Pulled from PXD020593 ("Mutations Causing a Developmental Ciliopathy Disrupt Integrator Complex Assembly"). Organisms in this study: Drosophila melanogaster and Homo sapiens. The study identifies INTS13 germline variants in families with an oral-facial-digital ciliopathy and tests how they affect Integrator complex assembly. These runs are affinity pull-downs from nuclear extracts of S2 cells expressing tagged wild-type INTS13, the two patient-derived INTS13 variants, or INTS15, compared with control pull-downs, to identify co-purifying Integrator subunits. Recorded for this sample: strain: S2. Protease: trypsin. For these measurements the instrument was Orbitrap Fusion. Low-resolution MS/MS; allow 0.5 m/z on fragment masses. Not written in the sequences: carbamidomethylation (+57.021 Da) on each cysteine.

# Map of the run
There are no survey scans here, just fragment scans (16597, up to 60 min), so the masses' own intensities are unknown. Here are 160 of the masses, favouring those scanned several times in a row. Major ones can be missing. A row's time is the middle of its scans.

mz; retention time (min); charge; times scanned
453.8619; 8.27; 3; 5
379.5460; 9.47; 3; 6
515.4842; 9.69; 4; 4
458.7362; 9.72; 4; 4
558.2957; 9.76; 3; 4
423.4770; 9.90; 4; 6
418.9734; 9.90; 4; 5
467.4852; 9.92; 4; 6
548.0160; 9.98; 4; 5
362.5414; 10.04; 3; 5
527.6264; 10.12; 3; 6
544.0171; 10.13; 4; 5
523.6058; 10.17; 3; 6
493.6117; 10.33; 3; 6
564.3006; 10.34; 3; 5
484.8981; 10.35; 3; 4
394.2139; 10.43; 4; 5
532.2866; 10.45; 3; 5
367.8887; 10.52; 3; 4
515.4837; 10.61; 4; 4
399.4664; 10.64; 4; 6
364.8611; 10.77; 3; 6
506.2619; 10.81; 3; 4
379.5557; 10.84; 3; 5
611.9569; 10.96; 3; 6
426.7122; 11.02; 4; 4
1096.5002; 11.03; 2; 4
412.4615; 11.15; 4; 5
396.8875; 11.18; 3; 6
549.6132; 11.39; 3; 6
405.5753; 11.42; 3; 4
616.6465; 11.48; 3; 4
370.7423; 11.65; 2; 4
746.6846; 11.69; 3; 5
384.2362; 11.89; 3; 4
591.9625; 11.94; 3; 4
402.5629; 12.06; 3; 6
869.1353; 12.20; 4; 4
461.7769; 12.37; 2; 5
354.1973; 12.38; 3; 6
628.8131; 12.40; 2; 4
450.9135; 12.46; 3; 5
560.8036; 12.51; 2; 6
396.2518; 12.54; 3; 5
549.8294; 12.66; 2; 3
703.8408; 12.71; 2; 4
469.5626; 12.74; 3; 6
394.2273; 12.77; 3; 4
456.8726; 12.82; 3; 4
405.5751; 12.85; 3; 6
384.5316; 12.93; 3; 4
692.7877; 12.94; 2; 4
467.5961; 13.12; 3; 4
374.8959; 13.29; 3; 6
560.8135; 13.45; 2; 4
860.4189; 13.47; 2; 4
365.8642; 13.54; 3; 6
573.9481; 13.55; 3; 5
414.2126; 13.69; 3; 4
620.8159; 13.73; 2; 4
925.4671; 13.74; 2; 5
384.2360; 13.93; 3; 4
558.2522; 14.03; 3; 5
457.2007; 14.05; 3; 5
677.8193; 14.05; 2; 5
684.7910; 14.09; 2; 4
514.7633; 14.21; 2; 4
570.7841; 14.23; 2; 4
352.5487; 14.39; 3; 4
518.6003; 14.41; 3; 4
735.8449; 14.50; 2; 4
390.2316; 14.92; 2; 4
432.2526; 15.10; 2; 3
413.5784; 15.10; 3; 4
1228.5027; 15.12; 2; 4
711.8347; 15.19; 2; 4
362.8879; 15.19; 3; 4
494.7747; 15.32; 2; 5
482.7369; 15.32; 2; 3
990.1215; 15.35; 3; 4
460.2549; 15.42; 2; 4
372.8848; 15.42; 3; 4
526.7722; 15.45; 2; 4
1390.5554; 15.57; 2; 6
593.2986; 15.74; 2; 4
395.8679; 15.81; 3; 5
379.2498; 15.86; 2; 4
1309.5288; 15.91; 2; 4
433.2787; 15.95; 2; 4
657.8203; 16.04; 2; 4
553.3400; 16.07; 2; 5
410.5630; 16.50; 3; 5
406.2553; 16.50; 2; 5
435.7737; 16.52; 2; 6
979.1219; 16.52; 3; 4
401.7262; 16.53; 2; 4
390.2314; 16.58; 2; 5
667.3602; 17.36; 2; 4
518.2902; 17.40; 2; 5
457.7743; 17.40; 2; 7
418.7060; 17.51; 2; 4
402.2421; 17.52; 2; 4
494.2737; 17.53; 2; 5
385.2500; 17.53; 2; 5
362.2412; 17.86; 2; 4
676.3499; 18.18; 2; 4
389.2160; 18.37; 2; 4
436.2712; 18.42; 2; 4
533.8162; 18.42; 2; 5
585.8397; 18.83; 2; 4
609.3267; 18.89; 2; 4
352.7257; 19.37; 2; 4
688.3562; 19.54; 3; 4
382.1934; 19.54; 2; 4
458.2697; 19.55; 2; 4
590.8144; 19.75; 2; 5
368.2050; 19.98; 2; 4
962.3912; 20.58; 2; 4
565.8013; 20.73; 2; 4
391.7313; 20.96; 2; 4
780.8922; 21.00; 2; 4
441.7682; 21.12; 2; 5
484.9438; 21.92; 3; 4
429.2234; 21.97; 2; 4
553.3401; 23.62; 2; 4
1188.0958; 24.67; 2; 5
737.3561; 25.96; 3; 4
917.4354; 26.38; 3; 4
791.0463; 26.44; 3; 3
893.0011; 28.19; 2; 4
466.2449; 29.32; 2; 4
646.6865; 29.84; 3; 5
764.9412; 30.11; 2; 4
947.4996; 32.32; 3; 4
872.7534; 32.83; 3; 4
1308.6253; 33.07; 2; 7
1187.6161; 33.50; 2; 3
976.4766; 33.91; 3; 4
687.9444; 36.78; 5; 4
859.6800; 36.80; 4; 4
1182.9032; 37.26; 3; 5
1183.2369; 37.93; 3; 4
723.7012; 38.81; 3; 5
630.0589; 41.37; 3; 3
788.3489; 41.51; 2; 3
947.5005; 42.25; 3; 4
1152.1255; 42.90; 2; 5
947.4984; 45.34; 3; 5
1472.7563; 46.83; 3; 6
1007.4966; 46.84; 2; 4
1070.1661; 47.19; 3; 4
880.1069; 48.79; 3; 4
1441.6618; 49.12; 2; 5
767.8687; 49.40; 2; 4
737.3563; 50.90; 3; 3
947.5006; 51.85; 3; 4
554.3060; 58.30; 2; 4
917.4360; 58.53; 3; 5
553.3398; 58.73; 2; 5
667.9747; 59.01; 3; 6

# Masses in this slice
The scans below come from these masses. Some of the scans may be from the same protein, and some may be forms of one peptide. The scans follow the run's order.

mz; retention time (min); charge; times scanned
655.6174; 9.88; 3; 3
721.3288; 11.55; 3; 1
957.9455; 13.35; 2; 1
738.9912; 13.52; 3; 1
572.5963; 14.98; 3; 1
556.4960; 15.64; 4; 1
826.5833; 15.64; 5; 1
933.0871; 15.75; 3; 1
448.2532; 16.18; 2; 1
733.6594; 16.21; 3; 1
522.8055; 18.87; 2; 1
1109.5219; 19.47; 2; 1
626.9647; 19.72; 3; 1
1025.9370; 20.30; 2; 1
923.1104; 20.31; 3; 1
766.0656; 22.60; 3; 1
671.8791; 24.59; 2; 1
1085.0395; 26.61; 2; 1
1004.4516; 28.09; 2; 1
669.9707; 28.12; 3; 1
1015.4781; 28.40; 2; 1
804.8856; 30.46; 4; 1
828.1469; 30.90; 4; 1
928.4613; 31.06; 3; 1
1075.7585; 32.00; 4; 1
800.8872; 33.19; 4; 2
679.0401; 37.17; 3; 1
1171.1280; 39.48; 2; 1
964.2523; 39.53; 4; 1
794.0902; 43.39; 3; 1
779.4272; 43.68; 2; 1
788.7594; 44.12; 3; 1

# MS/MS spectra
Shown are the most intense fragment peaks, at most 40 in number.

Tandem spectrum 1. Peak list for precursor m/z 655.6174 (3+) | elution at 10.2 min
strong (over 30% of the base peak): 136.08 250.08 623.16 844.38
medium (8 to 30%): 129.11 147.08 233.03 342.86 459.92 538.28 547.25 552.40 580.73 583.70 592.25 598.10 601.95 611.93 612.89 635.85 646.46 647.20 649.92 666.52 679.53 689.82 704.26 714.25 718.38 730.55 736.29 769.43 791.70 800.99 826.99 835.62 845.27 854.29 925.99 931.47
Assignments: 147.08 is y1, 538.28 is y4, 459.92 is y7++, 580.73 is y9++, 736.29 is y12++, 800.99 is y13++, 844.38 is y14++, 925.99 is y15++, 714.25 is b12++, 129.11 is y1-H2O, 250.08 is a2, 136.08 is imm(Y)
ID: NYSESSHEIEHNNNYK
Probability correct: 0.99
Protein: Transcription factor cwo (cwo, Q9VGZ5)

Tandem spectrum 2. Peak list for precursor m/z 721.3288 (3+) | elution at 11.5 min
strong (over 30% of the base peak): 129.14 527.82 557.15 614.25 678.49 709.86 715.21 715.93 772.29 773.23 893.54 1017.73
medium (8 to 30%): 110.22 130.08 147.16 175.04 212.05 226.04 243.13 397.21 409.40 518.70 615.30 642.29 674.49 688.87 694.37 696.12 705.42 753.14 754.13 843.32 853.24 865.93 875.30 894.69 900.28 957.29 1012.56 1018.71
Assignments: 175.04 is y1, 557.15 is y7, 614.25 is y8, 715.21 is y9, 772.29 is y10, 843.32 is y11, 900.28 is y12, 957.29 is y13, 527.82 is y14++, 705.42 is y19++, 875.30 is y24++, 243.13 is b2, 753.14 is b10, 518.70 is y14-H2O++, 865.93 is y24-H2O++, 226.04 is b2-NH3, 615.30 is y8 isotope, 773.23 is y10 isotope
ID: NQGGGPGGAGPSGGGPGGAGTGGGGPGGR
Probability correct: 0.90
Protein: Insulator su(Hw) mRNA adaptor, isoform B (Isha, A8DYK5)

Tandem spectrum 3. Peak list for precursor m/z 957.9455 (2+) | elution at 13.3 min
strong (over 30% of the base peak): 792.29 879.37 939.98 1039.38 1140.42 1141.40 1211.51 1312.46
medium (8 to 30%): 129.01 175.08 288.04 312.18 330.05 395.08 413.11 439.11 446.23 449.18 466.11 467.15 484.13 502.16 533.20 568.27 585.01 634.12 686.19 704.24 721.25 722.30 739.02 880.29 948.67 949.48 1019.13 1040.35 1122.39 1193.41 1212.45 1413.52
Assignments: 175.08 is y1, 288.04 is y2, 446.23 is y4, 533.20 is y5, 634.12 is y6, 721.25 is y7, 792.29 is y8, 879.37 is y9, 1039.38 is y10, 1140.42 is y11, 1211.51 is y12, 1312.46 is y13, 1413.52 is y14, 129.01 is b2, 330.05 is b4, 502.16 is b6, 704.24 is b8, 1122.39 is y11-H2O, 1193.41 is y12-H2O, 413.11 is b5-H2O, 484.13 is b6-H2O, 686.19 is b8-H2O, 948.67 is precursor-H2O++, 722.30 is y7 isotope, 880.29 is y9 isotope, 1040.35 is y10 isotope, 1141.40 is y11 isotope, 1212.45 is y12 isotope
ID: GANSTATTATCSASTSSALR
Probability correct: 0.99
Protein: Polycomb protein Sfmbt (Sfmbt, Q9VK33)

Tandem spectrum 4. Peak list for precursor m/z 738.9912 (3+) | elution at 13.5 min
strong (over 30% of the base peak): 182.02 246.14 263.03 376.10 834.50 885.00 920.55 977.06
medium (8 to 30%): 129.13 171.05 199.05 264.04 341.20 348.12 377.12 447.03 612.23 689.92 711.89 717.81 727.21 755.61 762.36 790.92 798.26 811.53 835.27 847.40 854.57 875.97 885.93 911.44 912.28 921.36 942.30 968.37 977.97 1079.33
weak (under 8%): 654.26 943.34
Assignments: 246.14 is y2, 612.23 is y5, 727.21 is y6, 942.30 is y8, 1079.33 is y9, 654.26 is y11++, 711.89 is y12++, 755.61 is y13++, 790.92 is y14++, 834.50 is y15++, 885.00 is y16++, 920.55 is y17++, 977.06 is y18++, 263.03 is b2, 376.10 is b3, 447.03 is b4, 129.13 is y1-H2O, 875.97 is y16-H2O++, 911.44 is y17-H2O++, 348.12 is a3, 377.12 is b3 isotope
ID: DM[Oxidation]LATSASDVEHSQDHNDVK
Probability correct: 0.99
Protein: Transcription factor cwo (cwo, Q9VGZ5)

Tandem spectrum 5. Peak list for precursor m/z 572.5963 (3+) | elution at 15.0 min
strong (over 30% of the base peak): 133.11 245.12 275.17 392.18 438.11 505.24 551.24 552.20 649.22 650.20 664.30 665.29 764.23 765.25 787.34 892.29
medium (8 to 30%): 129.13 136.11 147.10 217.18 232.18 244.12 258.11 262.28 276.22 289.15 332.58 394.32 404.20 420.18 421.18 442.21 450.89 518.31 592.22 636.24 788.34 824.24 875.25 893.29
Assignments: 232.18 is y2, 392.18 is y3, 505.24 is y4, 592.22 is y5, 649.22 is y6, 764.23 is y7, 892.29 is y8, 275.17 is b2, 438.11 is b3, 551.24 is b4, 664.30 is b5, 332.58 is b5++, 824.24 is b6, 442.21 is b11+++, 420.18 is b3-H2O, 136.11 is imm(Y), 552.20 is b4 isotope, 650.20 is y6 isotope, 665.29 is b5 isotope, 765.25 is y7 isotope, 893.29 is y8 isotope
ID: HHYLLCQDGSLCGR
Probability correct: 0.99
Protein: Golgi to ER traffic protein 4 homolog (CG9853, Q9VN19)

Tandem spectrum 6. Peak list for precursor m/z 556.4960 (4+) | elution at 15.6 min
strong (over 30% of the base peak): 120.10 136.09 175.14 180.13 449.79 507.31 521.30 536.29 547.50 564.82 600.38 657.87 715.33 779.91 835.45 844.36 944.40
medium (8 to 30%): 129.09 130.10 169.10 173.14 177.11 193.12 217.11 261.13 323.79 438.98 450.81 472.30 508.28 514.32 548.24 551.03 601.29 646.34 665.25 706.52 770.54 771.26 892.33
Assignments: 175.14 is y1, 646.34 is y5, 323.79 is y5++, 449.79 is y7++, 507.31 is y8++, 564.82 is y9++, 600.38 is y10++, 657.87 is y11++, 438.98 is y11+++, 715.33 is y12++, 779.91 is y13++, 844.36 is y14++, 261.13 is b2, 536.29 is b5, 665.25 is b6, 548.24 is b10++, 706.52 is y12-H2O++, 120.10 is imm(F)
ID: LM[Oxidation]AGFEEDDADDHDTTLRR
Probability correct: 0.99
Protein: Golgi to ER traffic protein 4 homolog (CG9853, Q9VN19)

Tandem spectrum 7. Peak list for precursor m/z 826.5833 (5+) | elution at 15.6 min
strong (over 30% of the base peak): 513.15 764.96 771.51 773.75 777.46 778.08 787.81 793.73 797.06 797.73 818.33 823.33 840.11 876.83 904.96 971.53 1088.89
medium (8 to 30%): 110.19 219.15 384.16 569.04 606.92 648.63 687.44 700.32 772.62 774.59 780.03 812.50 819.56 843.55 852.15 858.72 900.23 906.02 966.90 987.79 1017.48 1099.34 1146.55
Assignments: 700.32 is y6, 771.51 is y7, 687.44 is y12++, 1146.55 is y21++, 764.96 is y21+++, 818.33 is y22+++, 384.16 is b3, 513.15 is b4, 1017.48 is b17++, 1088.89 is b19++, 219.15 is a2, 569.04 is b9++ or y5-H2O, 852.15 is b22+++ or y15++, 823.33 is precursor-H2O^5, 110.19 is imm(H)
ID: FVHELHDEETSSEHCPVAAHLQSDHSHLQALSEHSK
Probability correct: 0.90
Protein: Transcription factor cwo (cwo, Q9VGZ5)

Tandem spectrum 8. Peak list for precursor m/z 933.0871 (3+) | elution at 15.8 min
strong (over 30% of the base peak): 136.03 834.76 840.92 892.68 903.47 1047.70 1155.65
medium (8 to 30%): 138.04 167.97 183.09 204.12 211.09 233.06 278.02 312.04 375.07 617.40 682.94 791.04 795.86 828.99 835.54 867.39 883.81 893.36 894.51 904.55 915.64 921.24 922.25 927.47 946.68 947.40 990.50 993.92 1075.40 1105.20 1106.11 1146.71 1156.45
Assignments: 617.40 is y5, 867.39 is y7, 682.94 is y12++, 903.47 is y16++, 947.40 is y17++, 990.50 is y18++, 1047.70 is y19++, 1105.20 is y20++, 1155.65 is y21++, 840.92 is y23+++, 278.02 is b2, 375.07 is b3, 922.25 is b17++, 1146.71 is y21-H2O++, 927.47 is precursor-H2O+++, 136.03 is imm(Y)
ID: YNPLTDNSSPTQDHTDGSHLNEQAR
Probability correct: 0.99
Protein: Protein tramtrack, beta isoform (ttk, P17789)

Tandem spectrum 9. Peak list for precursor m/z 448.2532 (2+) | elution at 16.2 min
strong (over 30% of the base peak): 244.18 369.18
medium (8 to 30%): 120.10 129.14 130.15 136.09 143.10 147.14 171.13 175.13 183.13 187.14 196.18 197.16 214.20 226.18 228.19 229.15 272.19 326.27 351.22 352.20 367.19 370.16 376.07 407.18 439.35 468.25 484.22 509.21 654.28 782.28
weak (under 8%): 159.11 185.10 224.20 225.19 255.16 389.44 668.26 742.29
Assignments: 175.13 is y1, 272.19 is y2, 369.18 is y3, 484.22 is y4, 654.28 is y6, 255.16 is y2-NH3, 351.22 is y3-H2O, 224.20 is b2-H2O, 225.19 is b2-NH3, 509.21 is b5-H2O, 214.20 is a2, 439.35 is precursor-H2O++, 370.16 is y3 isotope
ID: QIGIDPPR
Probability correct: 0.95
Protein: 26S proteasome regulatory subunit 6B (CG16916, E1UIA5)

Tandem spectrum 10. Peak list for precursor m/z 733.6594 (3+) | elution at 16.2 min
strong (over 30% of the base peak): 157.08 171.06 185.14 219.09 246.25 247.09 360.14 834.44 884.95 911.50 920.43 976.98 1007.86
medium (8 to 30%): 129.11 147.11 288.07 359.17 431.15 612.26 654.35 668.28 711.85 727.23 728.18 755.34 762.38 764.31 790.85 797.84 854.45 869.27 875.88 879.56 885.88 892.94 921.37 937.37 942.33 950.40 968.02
Against scan 4, this peptide measures about 16.00 Da lighter. The peaks in common include that scan's y11++, y12++, y13++, y14++, y15++, y16++, y17++ and y18++. Shifted by that mass: scan 4's b2 to 247.09, b3 to 360.14, b4 to 431.15.
Assignments: 147.11 is y1, 246.25 is y2, 612.26 is y5, 727.23 is y6, 942.33 is y8, 654.35 is y11++, 711.85 is y12++, 755.34 is y13++, 790.85 is y14++, 834.44 is y15++, 884.95 is y16++, 920.43 is y17++, 976.98 is y18++, 247.09 is b2, 360.14 is b3, 431.15 is b4, 129.11 is y1-H2O, 875.88 is y16-H2O++, 968.02 is y18-H2O++, 219.09 is a2
ID: DMLATSASDVEHSQDHNDVK
Probability correct: 0.99
Protein: Transcription factor cwo (cwo, Q9VGZ5)

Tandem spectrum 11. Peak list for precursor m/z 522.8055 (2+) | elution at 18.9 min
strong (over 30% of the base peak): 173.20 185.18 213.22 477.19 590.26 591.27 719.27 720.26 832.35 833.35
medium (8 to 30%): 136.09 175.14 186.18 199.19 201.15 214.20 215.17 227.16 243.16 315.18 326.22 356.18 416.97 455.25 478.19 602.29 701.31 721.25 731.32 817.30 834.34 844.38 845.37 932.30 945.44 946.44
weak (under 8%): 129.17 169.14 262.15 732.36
Assignments: 175.14 is y1, 262.15 is y2, 477.19 is y4, 590.26 is y5, 719.27 is y6, 832.35 is y7, 945.44 is y8, 213.22 is b2, 326.22 is b3, 455.25 is b4, 701.31 is y6-H2O, 185.18 is a2, 478.19 is y4 isotope, 591.27 is y5 isotope, 720.26 is y6 isotope, 833.35 is y7 isotope
ID: VLIEISQSR
Probability correct: 0.99
Protein: Golgi to ER traffic protein 4 homolog (CG9853, Q9VN19)

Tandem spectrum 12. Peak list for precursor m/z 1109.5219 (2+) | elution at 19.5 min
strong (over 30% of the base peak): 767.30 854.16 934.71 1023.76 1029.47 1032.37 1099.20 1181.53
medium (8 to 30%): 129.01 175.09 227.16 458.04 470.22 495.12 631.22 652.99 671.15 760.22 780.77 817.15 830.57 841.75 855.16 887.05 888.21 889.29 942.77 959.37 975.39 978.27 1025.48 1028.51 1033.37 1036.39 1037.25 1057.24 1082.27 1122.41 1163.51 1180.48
Assignments: 175.09 is y1, 767.30 is y6, 854.16 is y7, 1028.51 is y9, 1099.20 is y10, 227.16 is b2, 458.04 is b5, 817.15 is b9, 1032.37 is b12, 855.16 is y7 isotope, 1033.37 is b12 isotope
ID: LLSGSASNSGSASASSSPFYQGR
Probability correct: 0.90
Protein: Nuclear pore complex protein Nup153 (Nup153, Q9VXE6)

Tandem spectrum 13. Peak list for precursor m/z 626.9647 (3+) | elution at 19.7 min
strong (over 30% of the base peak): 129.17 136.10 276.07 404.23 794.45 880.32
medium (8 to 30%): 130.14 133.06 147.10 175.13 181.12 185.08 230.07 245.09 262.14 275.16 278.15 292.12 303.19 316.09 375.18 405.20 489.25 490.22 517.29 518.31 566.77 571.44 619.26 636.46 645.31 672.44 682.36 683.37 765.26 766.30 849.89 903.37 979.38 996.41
Assignments: 147.10 is y1, 278.15 is y2, 619.26 is y5, 903.37 is y7, 672.44 is y11++, 794.45 is y13++, 292.12 is b2, 129.17 is y1-H2O, 275.16 is b2-NH3, 136.10 is imm(Y)
ID: YQDEALQQHFQNVMK
Probability correct: 0.99
Protein: Insulator su(Hw) mRNA adaptor, isoform B (Isha, A8DYK5)

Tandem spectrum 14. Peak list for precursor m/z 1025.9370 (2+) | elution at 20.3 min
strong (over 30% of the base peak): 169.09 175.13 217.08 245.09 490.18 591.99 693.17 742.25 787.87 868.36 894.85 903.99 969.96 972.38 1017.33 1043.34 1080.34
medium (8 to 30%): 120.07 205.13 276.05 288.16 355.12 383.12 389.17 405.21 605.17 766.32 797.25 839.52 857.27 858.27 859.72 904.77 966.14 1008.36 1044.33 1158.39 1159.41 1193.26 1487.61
Assignments: 175.13 is y1, 389.17 is y3, 490.18 is y4, 605.17 is y5, 742.25 is y6, 857.27 is y7, 972.38 is y8, 1043.34 is y9, 1158.39 is y10, 766.32 is y13++, 868.36 is y15++, 903.99 is y16++, 245.09 is b2, 1008.36 is b9, 355.12 is b4-H2O, 217.08 is a2, 288.16 is y2 or a3, 1017.33 is precursor-H2O++, 120.07 is imm(F), 1044.33 is y9 isotope
ID: LMAGFEEDDADDHDTTLR
Probability correct: 0.99
Protein: Golgi to ER traffic protein 4 homolog (CG9853, Q9VN19)

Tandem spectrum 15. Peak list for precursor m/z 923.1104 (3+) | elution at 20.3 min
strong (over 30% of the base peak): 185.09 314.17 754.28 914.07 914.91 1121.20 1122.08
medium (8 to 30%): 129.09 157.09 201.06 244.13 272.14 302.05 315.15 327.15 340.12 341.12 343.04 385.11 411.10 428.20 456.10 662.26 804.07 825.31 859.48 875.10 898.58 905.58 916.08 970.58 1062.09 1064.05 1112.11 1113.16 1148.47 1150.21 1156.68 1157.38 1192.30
Assignments: 662.26 is y7, 914.07 is y18++, 970.58 is y19++, 1121.20 is y22++, 1156.68 is y23++, 1192.30 is y24++, 185.09 is b2, 314.17 is b3, 385.11 is b4, 456.10 is b5, 272.14 is y2-NH3, 343.04 is y3-NH3, 1112.11 is y22-H2O++, 428.20 is a5, 157.09 is a2 or y1-H2O
ID: LAEAAAN[Deamidated]GEIPLEVHTESSNAGASSANR
Probability correct: 0.60
Protein: Transcription factor cwo (cwo, Q9VGZ5), if the peptide is right

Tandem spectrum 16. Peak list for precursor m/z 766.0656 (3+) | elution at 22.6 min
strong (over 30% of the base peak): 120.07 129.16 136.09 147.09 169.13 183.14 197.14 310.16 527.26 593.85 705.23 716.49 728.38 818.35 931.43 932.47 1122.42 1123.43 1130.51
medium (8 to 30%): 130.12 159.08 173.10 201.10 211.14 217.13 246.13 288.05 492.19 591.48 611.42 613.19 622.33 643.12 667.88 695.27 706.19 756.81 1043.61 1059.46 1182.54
Assignments: 147.09 is y1, 159.08 is y3++, 527.26 is y5, 1182.54 is y12, 1043.61 is y20++, 728.38 is y21+++, 211.14 is b2, 129.16 is y1-H2O, 201.10 is y2-NH3, 183.14 is a2, 120.07 is imm(F)
ID: LPAENENFAKPADVTGDPLVAK
Probability correct: 0.60
Protein: Insulator su(Hw) mRNA adaptor, isoform B (Isha, A8DYK5), if the peptide is right

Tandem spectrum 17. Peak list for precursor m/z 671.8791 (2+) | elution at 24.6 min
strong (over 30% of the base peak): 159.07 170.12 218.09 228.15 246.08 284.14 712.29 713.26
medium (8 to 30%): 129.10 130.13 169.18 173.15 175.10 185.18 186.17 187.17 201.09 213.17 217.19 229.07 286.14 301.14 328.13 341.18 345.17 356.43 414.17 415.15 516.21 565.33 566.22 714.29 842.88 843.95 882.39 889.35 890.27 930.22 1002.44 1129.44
Assignments: 246.08 is y2, 889.35 is y10, 1002.44 is y11, 228.15 is b2, 341.18 is b3, 129.10 is y1-H2O, 890.27 is y10 isotope
ID: LNIIGMAAGGAQVK
Probability correct: 0.90
Protein: Protein tramtrack, beta isoform (ttk, P17789)

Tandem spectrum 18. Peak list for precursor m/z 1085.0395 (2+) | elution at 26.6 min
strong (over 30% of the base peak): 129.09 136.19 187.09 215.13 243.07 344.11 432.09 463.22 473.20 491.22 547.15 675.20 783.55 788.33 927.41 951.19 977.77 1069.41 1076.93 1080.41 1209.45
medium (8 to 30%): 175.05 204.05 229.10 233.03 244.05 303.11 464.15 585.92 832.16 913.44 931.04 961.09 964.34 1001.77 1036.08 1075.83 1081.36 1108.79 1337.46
Assignments: 175.05 is y1, 303.11 is y2, 432.09 is y3, 547.15 is y4, 675.20 is y5, 788.33 is y6, 951.19 is y7, 1080.41 is y8, 1209.45 is y9, 1337.46 is y10, 783.55 is y12++, 913.44 is y14++, 977.77 is y15++, 215.13 is b2, 344.11 is b3, 491.22 is b4, 832.16 is b7, 473.20 is b4-H2O, 187.09 is a2, 1075.83 is precursor-H2O++, 1076.93 is precursor-NH3++, 1081.36 is y8 isotope
ID: TLEFIEVQEEYIKDEQR
Probability correct: 0.99
Protein: 26S proteasome regulatory subunit 6B (CG16916, E1UIA5)

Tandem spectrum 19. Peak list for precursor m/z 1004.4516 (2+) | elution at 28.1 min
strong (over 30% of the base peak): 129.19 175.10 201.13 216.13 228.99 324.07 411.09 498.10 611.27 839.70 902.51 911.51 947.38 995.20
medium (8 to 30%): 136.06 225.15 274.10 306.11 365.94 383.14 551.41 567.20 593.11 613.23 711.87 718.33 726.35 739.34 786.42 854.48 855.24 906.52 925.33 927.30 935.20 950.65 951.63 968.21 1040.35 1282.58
Assignments: 175.10 is y1, 274.10 is y2, 925.33 is y7, 1040.35 is y8, 1282.58 is y10, 911.51 is y15++, 947.38 is y16++, 324.07 is b3, 411.09 is b4, 498.10 is b5, 611.27 is b6, 726.35 is b7, 855.24 is b8, 786.42 is b14++, 902.51 is y15-H2O++, 306.11 is b3-H2O, 593.11 is b6-H2O, 383.14 is a4, 995.20 is precursor-H2O++, 136.06 is imm(Y)
ID: DAHSSLDELDMEDLYVR
Probability correct: 0.99
Protein: 26S proteasome regulatory subunit 6B (CG16916, E1UIA5)

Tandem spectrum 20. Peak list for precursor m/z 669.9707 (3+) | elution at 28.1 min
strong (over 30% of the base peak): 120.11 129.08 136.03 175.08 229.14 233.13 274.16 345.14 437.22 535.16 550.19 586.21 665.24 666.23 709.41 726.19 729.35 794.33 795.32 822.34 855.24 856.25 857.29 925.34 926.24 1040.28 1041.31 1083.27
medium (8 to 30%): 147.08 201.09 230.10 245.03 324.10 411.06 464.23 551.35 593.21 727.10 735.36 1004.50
Same neutral mass as scan 19, in a different charge state and at about the same time. Shared peaks include scan 19's b3, b4, b7, b8, y1, y2, y7 and y8.
Assignments: 175.08 is y1, 274.16 is y2, 437.22 is y3, 550.19 is y4, 665.24 is y5, 794.33 is y6, 925.34 is y7, 1040.28 is y8, 324.10 is b3, 411.06 is b4, 726.19 is b7, 855.24 is b8, 1083.27 is b10, 593.21 is b6-H2O, 136.03 is imm(Y), 551.35 is y4 isotope, 727.10 is b7 isotope, 795.32 is y6 isotope, 856.25 is b8 isotope, 926.24 is y7 isotope, 1041.31 is y8 isotope
ID: DAHSSLDELDMEDLYVR
Probability correct: 0.99
Protein: 26S proteasome regulatory subunit 6B (CG16916, E1UIA5)

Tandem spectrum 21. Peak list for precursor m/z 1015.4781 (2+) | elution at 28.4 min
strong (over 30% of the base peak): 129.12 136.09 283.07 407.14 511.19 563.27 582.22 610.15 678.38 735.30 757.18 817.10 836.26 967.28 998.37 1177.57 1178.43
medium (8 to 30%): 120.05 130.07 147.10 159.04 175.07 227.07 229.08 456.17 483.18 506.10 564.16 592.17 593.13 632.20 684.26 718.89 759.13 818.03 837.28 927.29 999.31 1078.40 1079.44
Assignments: no ion series assigned
ID: unassigned

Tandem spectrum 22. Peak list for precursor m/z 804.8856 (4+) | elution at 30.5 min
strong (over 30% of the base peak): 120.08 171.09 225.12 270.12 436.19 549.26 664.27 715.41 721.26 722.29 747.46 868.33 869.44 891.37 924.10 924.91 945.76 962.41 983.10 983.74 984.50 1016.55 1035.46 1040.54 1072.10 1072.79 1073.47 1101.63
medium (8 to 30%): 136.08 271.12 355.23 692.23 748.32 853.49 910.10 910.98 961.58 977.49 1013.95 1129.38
Assignments: 436.19 is y3, 549.26 is y4, 664.27 is y5, 721.26 is y6, 868.33 is y7, 1129.38 is y10, 747.46 is y14++, 1072.10 is y21++, 891.37 is y25+++, 945.76 is y26+++, 983.10 is y27+++, 171.09 is b2, 270.12 is b3, 910.98 is b17++, 1073.47 is b21++, 1101.63 is b22++, 853.49 is b16-H2O++, 355.23 is a4, 1035.46 is y29+++ or b20-H2O++, 120.08 is imm(F), 136.08 is imm(Y), 722.29 is y6 isotope
ID: IGVLYFDEHPEAAHSGPPGLGGM[Oxidation]FGDIFNR
Probability correct: 0.99
Protein: Golgi to ER traffic protein 4 homolog (CG9853, Q9VN19)

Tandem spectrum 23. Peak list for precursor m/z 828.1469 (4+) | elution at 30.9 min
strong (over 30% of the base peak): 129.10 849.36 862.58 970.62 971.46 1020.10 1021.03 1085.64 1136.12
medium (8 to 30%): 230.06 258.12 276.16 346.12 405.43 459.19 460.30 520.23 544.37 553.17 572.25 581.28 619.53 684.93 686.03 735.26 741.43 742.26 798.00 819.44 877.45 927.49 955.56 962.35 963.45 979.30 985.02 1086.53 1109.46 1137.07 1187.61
Assignments: 276.16 is y2, 520.23 is y4, 735.26 is y6, 849.36 is y7, 962.35 is y8, 1109.46 is y9, 619.53 is y10++, 684.93 is y11++, 741.43 is y12++, 798.00 is y13++, 862.58 is y14++, 970.62 is y16++, 1020.10 is y17++, 1085.64 is y18++, 1136.12 is y19++, 985.02 is y26+++, 230.06 is b2, 129.10 is y1-H2O, 258.12 is y2-H2O, 581.28 is a6, 963.45 is y8 isotope
ID: NDKPGPNSQTTMVSEEIIMQFLNSKEDEK
Probability correct: 0.99
Protein: Eukaryotic translation initiation factor 3 subunit G-1 (eIF3g1, Q9W4X7)

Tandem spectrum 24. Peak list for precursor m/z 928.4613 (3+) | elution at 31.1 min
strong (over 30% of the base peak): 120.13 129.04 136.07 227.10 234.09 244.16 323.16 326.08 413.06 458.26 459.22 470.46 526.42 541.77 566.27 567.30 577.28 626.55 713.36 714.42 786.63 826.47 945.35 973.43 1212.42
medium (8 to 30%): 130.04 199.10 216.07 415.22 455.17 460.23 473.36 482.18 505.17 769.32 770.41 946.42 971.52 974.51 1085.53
Assignments: 234.09 is y2, 505.17 is y5, 945.35 is y10, 473.36 is y10++, 216.07 is b2, 415.22 is b4, 129.04 is y1-H2O, 199.10 is b2-NH3, 946.42 is y10 isotope
ID: SQQAAAAAAVAAAAVAVANGSSPASNAGVDSK
Probability correct: 0.60
Protein: Transcription factor cwo (cwo, Q9VGZ5), if the peptide is right

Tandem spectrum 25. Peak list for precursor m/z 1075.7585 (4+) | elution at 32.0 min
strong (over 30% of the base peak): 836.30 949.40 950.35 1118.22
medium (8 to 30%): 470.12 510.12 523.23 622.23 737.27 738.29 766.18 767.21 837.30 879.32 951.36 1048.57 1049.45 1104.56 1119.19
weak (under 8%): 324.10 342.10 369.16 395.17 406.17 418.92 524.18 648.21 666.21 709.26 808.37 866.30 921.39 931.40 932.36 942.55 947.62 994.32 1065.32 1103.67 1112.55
Assignments: 406.17 is y3, 709.26 is y6, 766.18 is y7, 879.32 is y8, 994.32 is y9, 1065.32 is y10, 1048.57 is y19++, 1112.55 is y20++, 1118.22 is y31+++, 523.23 is b5, 622.23 is b6, 737.27 is b7, 369.16 is b7++, 836.30 is b8, 949.40 is b9, 931.40 is b9-H2O, 932.36 is b9-NH3, 808.37 is a8, 921.39 is a9, 524.18 is b5 isotope, 738.29 is b7 isotope, 767.21 is y7 isotope, 837.30 is b8 isotope, 950.35 is b9 isotope
ID: HSNALVDVLPPEADSSISMLQPDEKPDVSYADIGGMDMQK
Probability correct: 0.90
Protein: 26S proteasome regulatory subunit 6B (CG16916, E1UIA5)

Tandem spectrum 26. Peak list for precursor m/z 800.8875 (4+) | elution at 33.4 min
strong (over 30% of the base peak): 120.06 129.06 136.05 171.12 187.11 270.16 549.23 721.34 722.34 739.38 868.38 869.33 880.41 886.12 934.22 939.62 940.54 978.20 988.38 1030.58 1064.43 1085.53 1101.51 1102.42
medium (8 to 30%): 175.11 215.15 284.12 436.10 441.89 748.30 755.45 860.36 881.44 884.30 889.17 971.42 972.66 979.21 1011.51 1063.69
Compared with scan 22, this peptide measures about 15.99 Da lighter. The peaks in common include that scan's b2, b3, b22++, y3, y4, y6 and y7. Moved by the same mass, divided by the ion's charge: scan 22's y14++ to 739.38, y21++ to 1064.43, y25+++ to 886.12.
Assignments: 175.11 is y1, 436.10 is y3, 549.23 is y4, 721.34 is y6, 868.38 is y7, 739.38 is y14++, 880.41 is y17++, 1064.43 is y21++, 755.45 is y22+++, 886.12 is y25+++, 171.12 is b2, 270.16 is b3, 988.38 is b19++, 1101.51 is b22++, 120.06 is imm(F), 136.05 is imm(Y)
ID: IGVLYFDEHPEAAHSGPPGLGGMFGDIFNR
Probability correct: 0.99
Protein: Golgi to ER traffic protein 4 homolog (CG9853, Q9VN19)

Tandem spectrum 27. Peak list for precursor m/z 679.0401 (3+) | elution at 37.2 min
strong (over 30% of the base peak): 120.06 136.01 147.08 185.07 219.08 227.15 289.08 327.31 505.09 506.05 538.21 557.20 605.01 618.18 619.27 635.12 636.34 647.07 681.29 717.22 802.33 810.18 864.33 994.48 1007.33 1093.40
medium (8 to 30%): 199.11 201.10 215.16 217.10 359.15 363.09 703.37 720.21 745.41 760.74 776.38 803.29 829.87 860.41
Assignments: no ion series assigned
ID: none found

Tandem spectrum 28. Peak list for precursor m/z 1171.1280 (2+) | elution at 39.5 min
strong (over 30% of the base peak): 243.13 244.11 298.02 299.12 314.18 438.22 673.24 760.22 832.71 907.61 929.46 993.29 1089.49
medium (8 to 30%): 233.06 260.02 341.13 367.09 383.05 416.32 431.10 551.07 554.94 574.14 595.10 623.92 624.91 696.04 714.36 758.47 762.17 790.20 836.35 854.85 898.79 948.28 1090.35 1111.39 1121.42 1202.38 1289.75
Assignments: 260.02 is y2, 832.71 is y8, 929.46 is y9, 1089.49 is y10, 1202.38 is y11, 1289.75 is y12, 907.61 is y17++, 243.13 is b2, 314.18 is b3, 341.13 is y3-H2O, 948.28 is b9-NH3, 1121.42 is b11-H2O, 1090.35 is y10 isotope
ID: LEAVDPLNLSSICPATVMAVLK
Probability correct: 0.90
Protein: Polycomb protein Sfmbt (Sfmbt, Q9VK33)

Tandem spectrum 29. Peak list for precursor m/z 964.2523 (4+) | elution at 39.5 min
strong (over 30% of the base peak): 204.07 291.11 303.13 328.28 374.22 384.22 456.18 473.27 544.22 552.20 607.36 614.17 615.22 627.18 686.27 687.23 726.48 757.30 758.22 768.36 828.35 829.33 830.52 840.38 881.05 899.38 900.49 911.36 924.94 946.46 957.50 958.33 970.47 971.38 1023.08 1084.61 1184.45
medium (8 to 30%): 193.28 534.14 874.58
Assignments: 204.07 is y2, 303.13 is y3, 374.22 is y4, 473.27 is y5, 544.22 is y6, 615.22 is y7, 686.27 is y8, 757.30 is y9, 828.35 is y10, 899.38 is y11, 970.47 is y12, 957.50 is b17++, 1023.08 is b18++, 687.23 is y8 isotope, 758.22 is y9 isotope, 829.33 is y10 isotope, 900.49 is y11 isotope, 971.38 is y12 isotope
ID: SYTSMPVVHPININVNFMPSSPSASLLAAAAAAAVAVGK
Probability correct: 0.90
Protein: Transcription factor cwo (cwo, Q9VGZ5)

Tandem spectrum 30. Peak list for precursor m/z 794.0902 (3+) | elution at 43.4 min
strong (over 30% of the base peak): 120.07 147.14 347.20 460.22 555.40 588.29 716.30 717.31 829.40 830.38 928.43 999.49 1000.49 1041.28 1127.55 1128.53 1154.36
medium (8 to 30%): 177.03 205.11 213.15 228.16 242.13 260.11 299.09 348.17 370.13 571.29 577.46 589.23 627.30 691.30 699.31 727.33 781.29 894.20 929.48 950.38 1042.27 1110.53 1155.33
Assignments: 147.14 is y1, 260.11 is y2, 347.20 is y3, 460.22 is y4, 588.29 is y5, 716.30 is y6, 829.40 is y7, 928.43 is y8, 999.49 is y9, 1127.55 is y10, 205.11 is b2, 781.29 is b7, 894.20 is b8, 1041.28 is b9, 1154.36 is b10, 577.46 is b10++, 627.30 is b11++, 691.30 is b12++, 727.33 is b13++, 242.13 is y2-H2O, 571.29 is y5-NH3, 699.31 is y6-NH3, 1110.53 is y10-NH3, 177.03 is a2, 120.07 is imm(F), 589.23 is y5 isotope, 717.31 is y6 isotope, 830.38 is y7 isotope, 929.48 is y8 isotope, 1000.49 is y9 isotope, 1042.27 is b9 isotope, 1128.53 is y10 isotope, 1155.33 is b10 isotope
ID: GFQGEM[Oxidation]DLFLVQAVLQQLSLK
Probability correct: 0.99
Protein: Golgi to ER traffic protein 4 homolog (CG9853, Q9VN19)

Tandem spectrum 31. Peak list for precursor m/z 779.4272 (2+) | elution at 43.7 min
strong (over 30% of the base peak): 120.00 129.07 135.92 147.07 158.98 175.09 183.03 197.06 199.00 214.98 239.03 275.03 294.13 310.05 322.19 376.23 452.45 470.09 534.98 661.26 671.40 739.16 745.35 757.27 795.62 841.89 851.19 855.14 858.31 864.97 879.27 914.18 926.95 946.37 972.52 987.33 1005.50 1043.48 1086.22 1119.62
Assignments: 175.09 is y1, 322.19 is y2, 745.35 is y5, 858.31 is y6, 1005.50 is y7, 1119.62 is y8, 199.00 is a2, 120.00 is imm(F), 135.92 is imm(Y)
ID: EPLVNFLYFLFR
Probability correct: 0.99
Protein: Golgi to ER traffic protein 4 homolog (CG9853, Q9VN19)

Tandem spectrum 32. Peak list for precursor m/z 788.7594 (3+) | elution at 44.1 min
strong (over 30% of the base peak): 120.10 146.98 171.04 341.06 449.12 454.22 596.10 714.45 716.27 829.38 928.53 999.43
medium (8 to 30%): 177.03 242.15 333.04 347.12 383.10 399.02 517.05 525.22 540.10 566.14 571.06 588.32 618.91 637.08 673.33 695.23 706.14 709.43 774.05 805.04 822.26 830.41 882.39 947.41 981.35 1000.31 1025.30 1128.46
Relative to scan 30, this peptide measures about 15.99 Da lighter. Shared peaks include scan 30's y1, y3, y5, y6, y7, y8 and y9. Shifted by that mass: that scan's b9 to 1025.30.
Assignments: 146.98 is y1, 347.12 is y3, 588.32 is y5, 716.27 is y6, 829.38 is y7, 928.53 is y8, 999.43 is y9, 333.04 is b3, 383.10 is b7++, 1025.30 is b9, 242.15 is y2-H2O, 177.03 is a2, 120.10 is imm(F), 830.41 is y7 isotope, 1000.31 is y9 isotope
ID: GFQGEMDLFLVQAVLQQLSLK
Probability correct: 0.90
Protein: Golgi to ER traffic protein 4 homolog (CG9853, Q9VN19)

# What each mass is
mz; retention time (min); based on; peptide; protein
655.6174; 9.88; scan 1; NYSESSHEIEHNNNYK; cwo
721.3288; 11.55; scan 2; NQGGGPGGAGPSGGGPGGAGTGGGGPGGR; Isha
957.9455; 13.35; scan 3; GANSTATTATCSASTSSALR; Sfmbt
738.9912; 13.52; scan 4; DM[Oxidation]LATSASDVEHSQDHNDVK; cwo
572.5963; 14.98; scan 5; HHYLLCQDGSLCGR; CG9853
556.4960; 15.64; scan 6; LM[Oxidation]AGFEEDDADDHDTTLRR; CG9853
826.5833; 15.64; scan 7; FVHELHDEETSSEHCPVAAHLQSDHSHLQALSEHSK; cwo
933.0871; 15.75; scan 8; YNPLTDNSSPTQDHTDGSHLNEQAR; ttk
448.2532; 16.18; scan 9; QIGIDPPR; 26S proteasome regulatory subunit 6B (E1UIA5)
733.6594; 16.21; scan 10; DMLATSASDVEHSQDHNDVK; cwo
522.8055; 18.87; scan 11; VLIEISQSR; CG9853
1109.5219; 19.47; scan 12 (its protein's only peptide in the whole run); LLSGSASNSGSASASSSPFYQGR; Nup153 (rests on one peptide)
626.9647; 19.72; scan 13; YQDEALQQHFQNVMK; Isha
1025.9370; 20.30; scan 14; LMAGFEEDDADDHDTTLR; CG9853
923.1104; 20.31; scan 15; LAEAAAN[Deamidated]GEIPLEVHTESSNAGASSANR (uncertain); cwo, if the peptide is right
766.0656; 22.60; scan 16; LPAENENFAKPADVTGDPLVAK (uncertain); Isha, if the peptide is right
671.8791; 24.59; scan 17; LNIIGMAAGGAQVK; ttk
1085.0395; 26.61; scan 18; TLEFIEVQEEYIKDEQR; 26S proteasome regulatory subunit 6B (E1UIA5)
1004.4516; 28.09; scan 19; DAHSSLDELDMEDLYVR; 26S proteasome regulatory subunit 6B (E1UIA5)
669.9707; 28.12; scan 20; DAHSSLDELDMEDLYVR; 26S proteasome regulatory subunit 6B (E1UIA5)
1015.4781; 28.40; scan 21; not assigned; -
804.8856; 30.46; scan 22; IGVLYFDEHPEAAHSGPPGLGGM[Oxidation]FGDIFNR; CG9853
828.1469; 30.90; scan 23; NDKPGPNSQTTMVSEEIIMQFLNSKEDEK; eIF3g1
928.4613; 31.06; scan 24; SQQAAAAAAVAAAAVAVANGSSPASNAGVDSK (uncertain); cwo, if the peptide is right
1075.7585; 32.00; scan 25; HSNALVDVLPPEADSSISMLQPDEKPDVSYADIGGMDMQK; 26S proteasome regulatory subunit 6B (E1UIA5)
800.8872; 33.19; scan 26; IGVLYFDEHPEAAHSGPPGLGGMFGDIFNR; CG9853
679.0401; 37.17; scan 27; not assigned; -
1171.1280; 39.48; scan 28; LEAVDPLNLSSICPATVMAVLK; Sfmbt
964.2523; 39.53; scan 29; SYTSMPVVHPININVNFMPSSPSASLLAAAAAAAVAVGK; cwo
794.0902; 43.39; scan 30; GFQGEM[Oxidation]DLFLVQAVLQQLSLK; CG9853
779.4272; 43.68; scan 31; EPLVNFLYFLFR; CG9853
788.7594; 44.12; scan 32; GFQGEMDLFLVQAVLQQLSLK; CG9853

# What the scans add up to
- Scans 1, 4, 7, 10 and 29: 4 peptides of Transcription factor cwo (cwo, Q9VGZ5). These scans cover residues 204-223, 414-429, 438-473 and 614-652 of its 698 residues. Scans 15 and 24 may belong here too.
- Scans 2 and 13: 2 peptides of Insulator su(Hw) mRNA adaptor, isoform B (Isha, A8DYK5). These scans cover residues 334-348 and 976-1004 of its 1306 residues. Scan 16 may belong here too.
- Scans 3 and 28: 2 peptides of Polycomb protein Sfmbt (Sfmbt, Q9VK33). These scans cover residues 269-288 and 804-825 of its 1220 residues.
- Scans 5, 6, 11, 14, 22, 26, 30, 31 and 32: 7 peptides of Golgi to ER traffic protein 4 homolog (CG9853, Q9VN19). These scans cover residues 167-210, 238-249 and 283-331 of its 339 residues.
- Scans 8 and 17: 2 peptides of Protein tramtrack, beta isoform (ttk, P17789). These scans cover residues 320-344 and 371-384 of its 643 residues.
- Scans 9, 18, 19, 20 and 25: 4 peptides of 26S proteasome regulatory subunit 6B (CG16916, E1UIA5). These scans cover residues 22-38, 45-61, 130-169 and 188-195 of its 413 residues.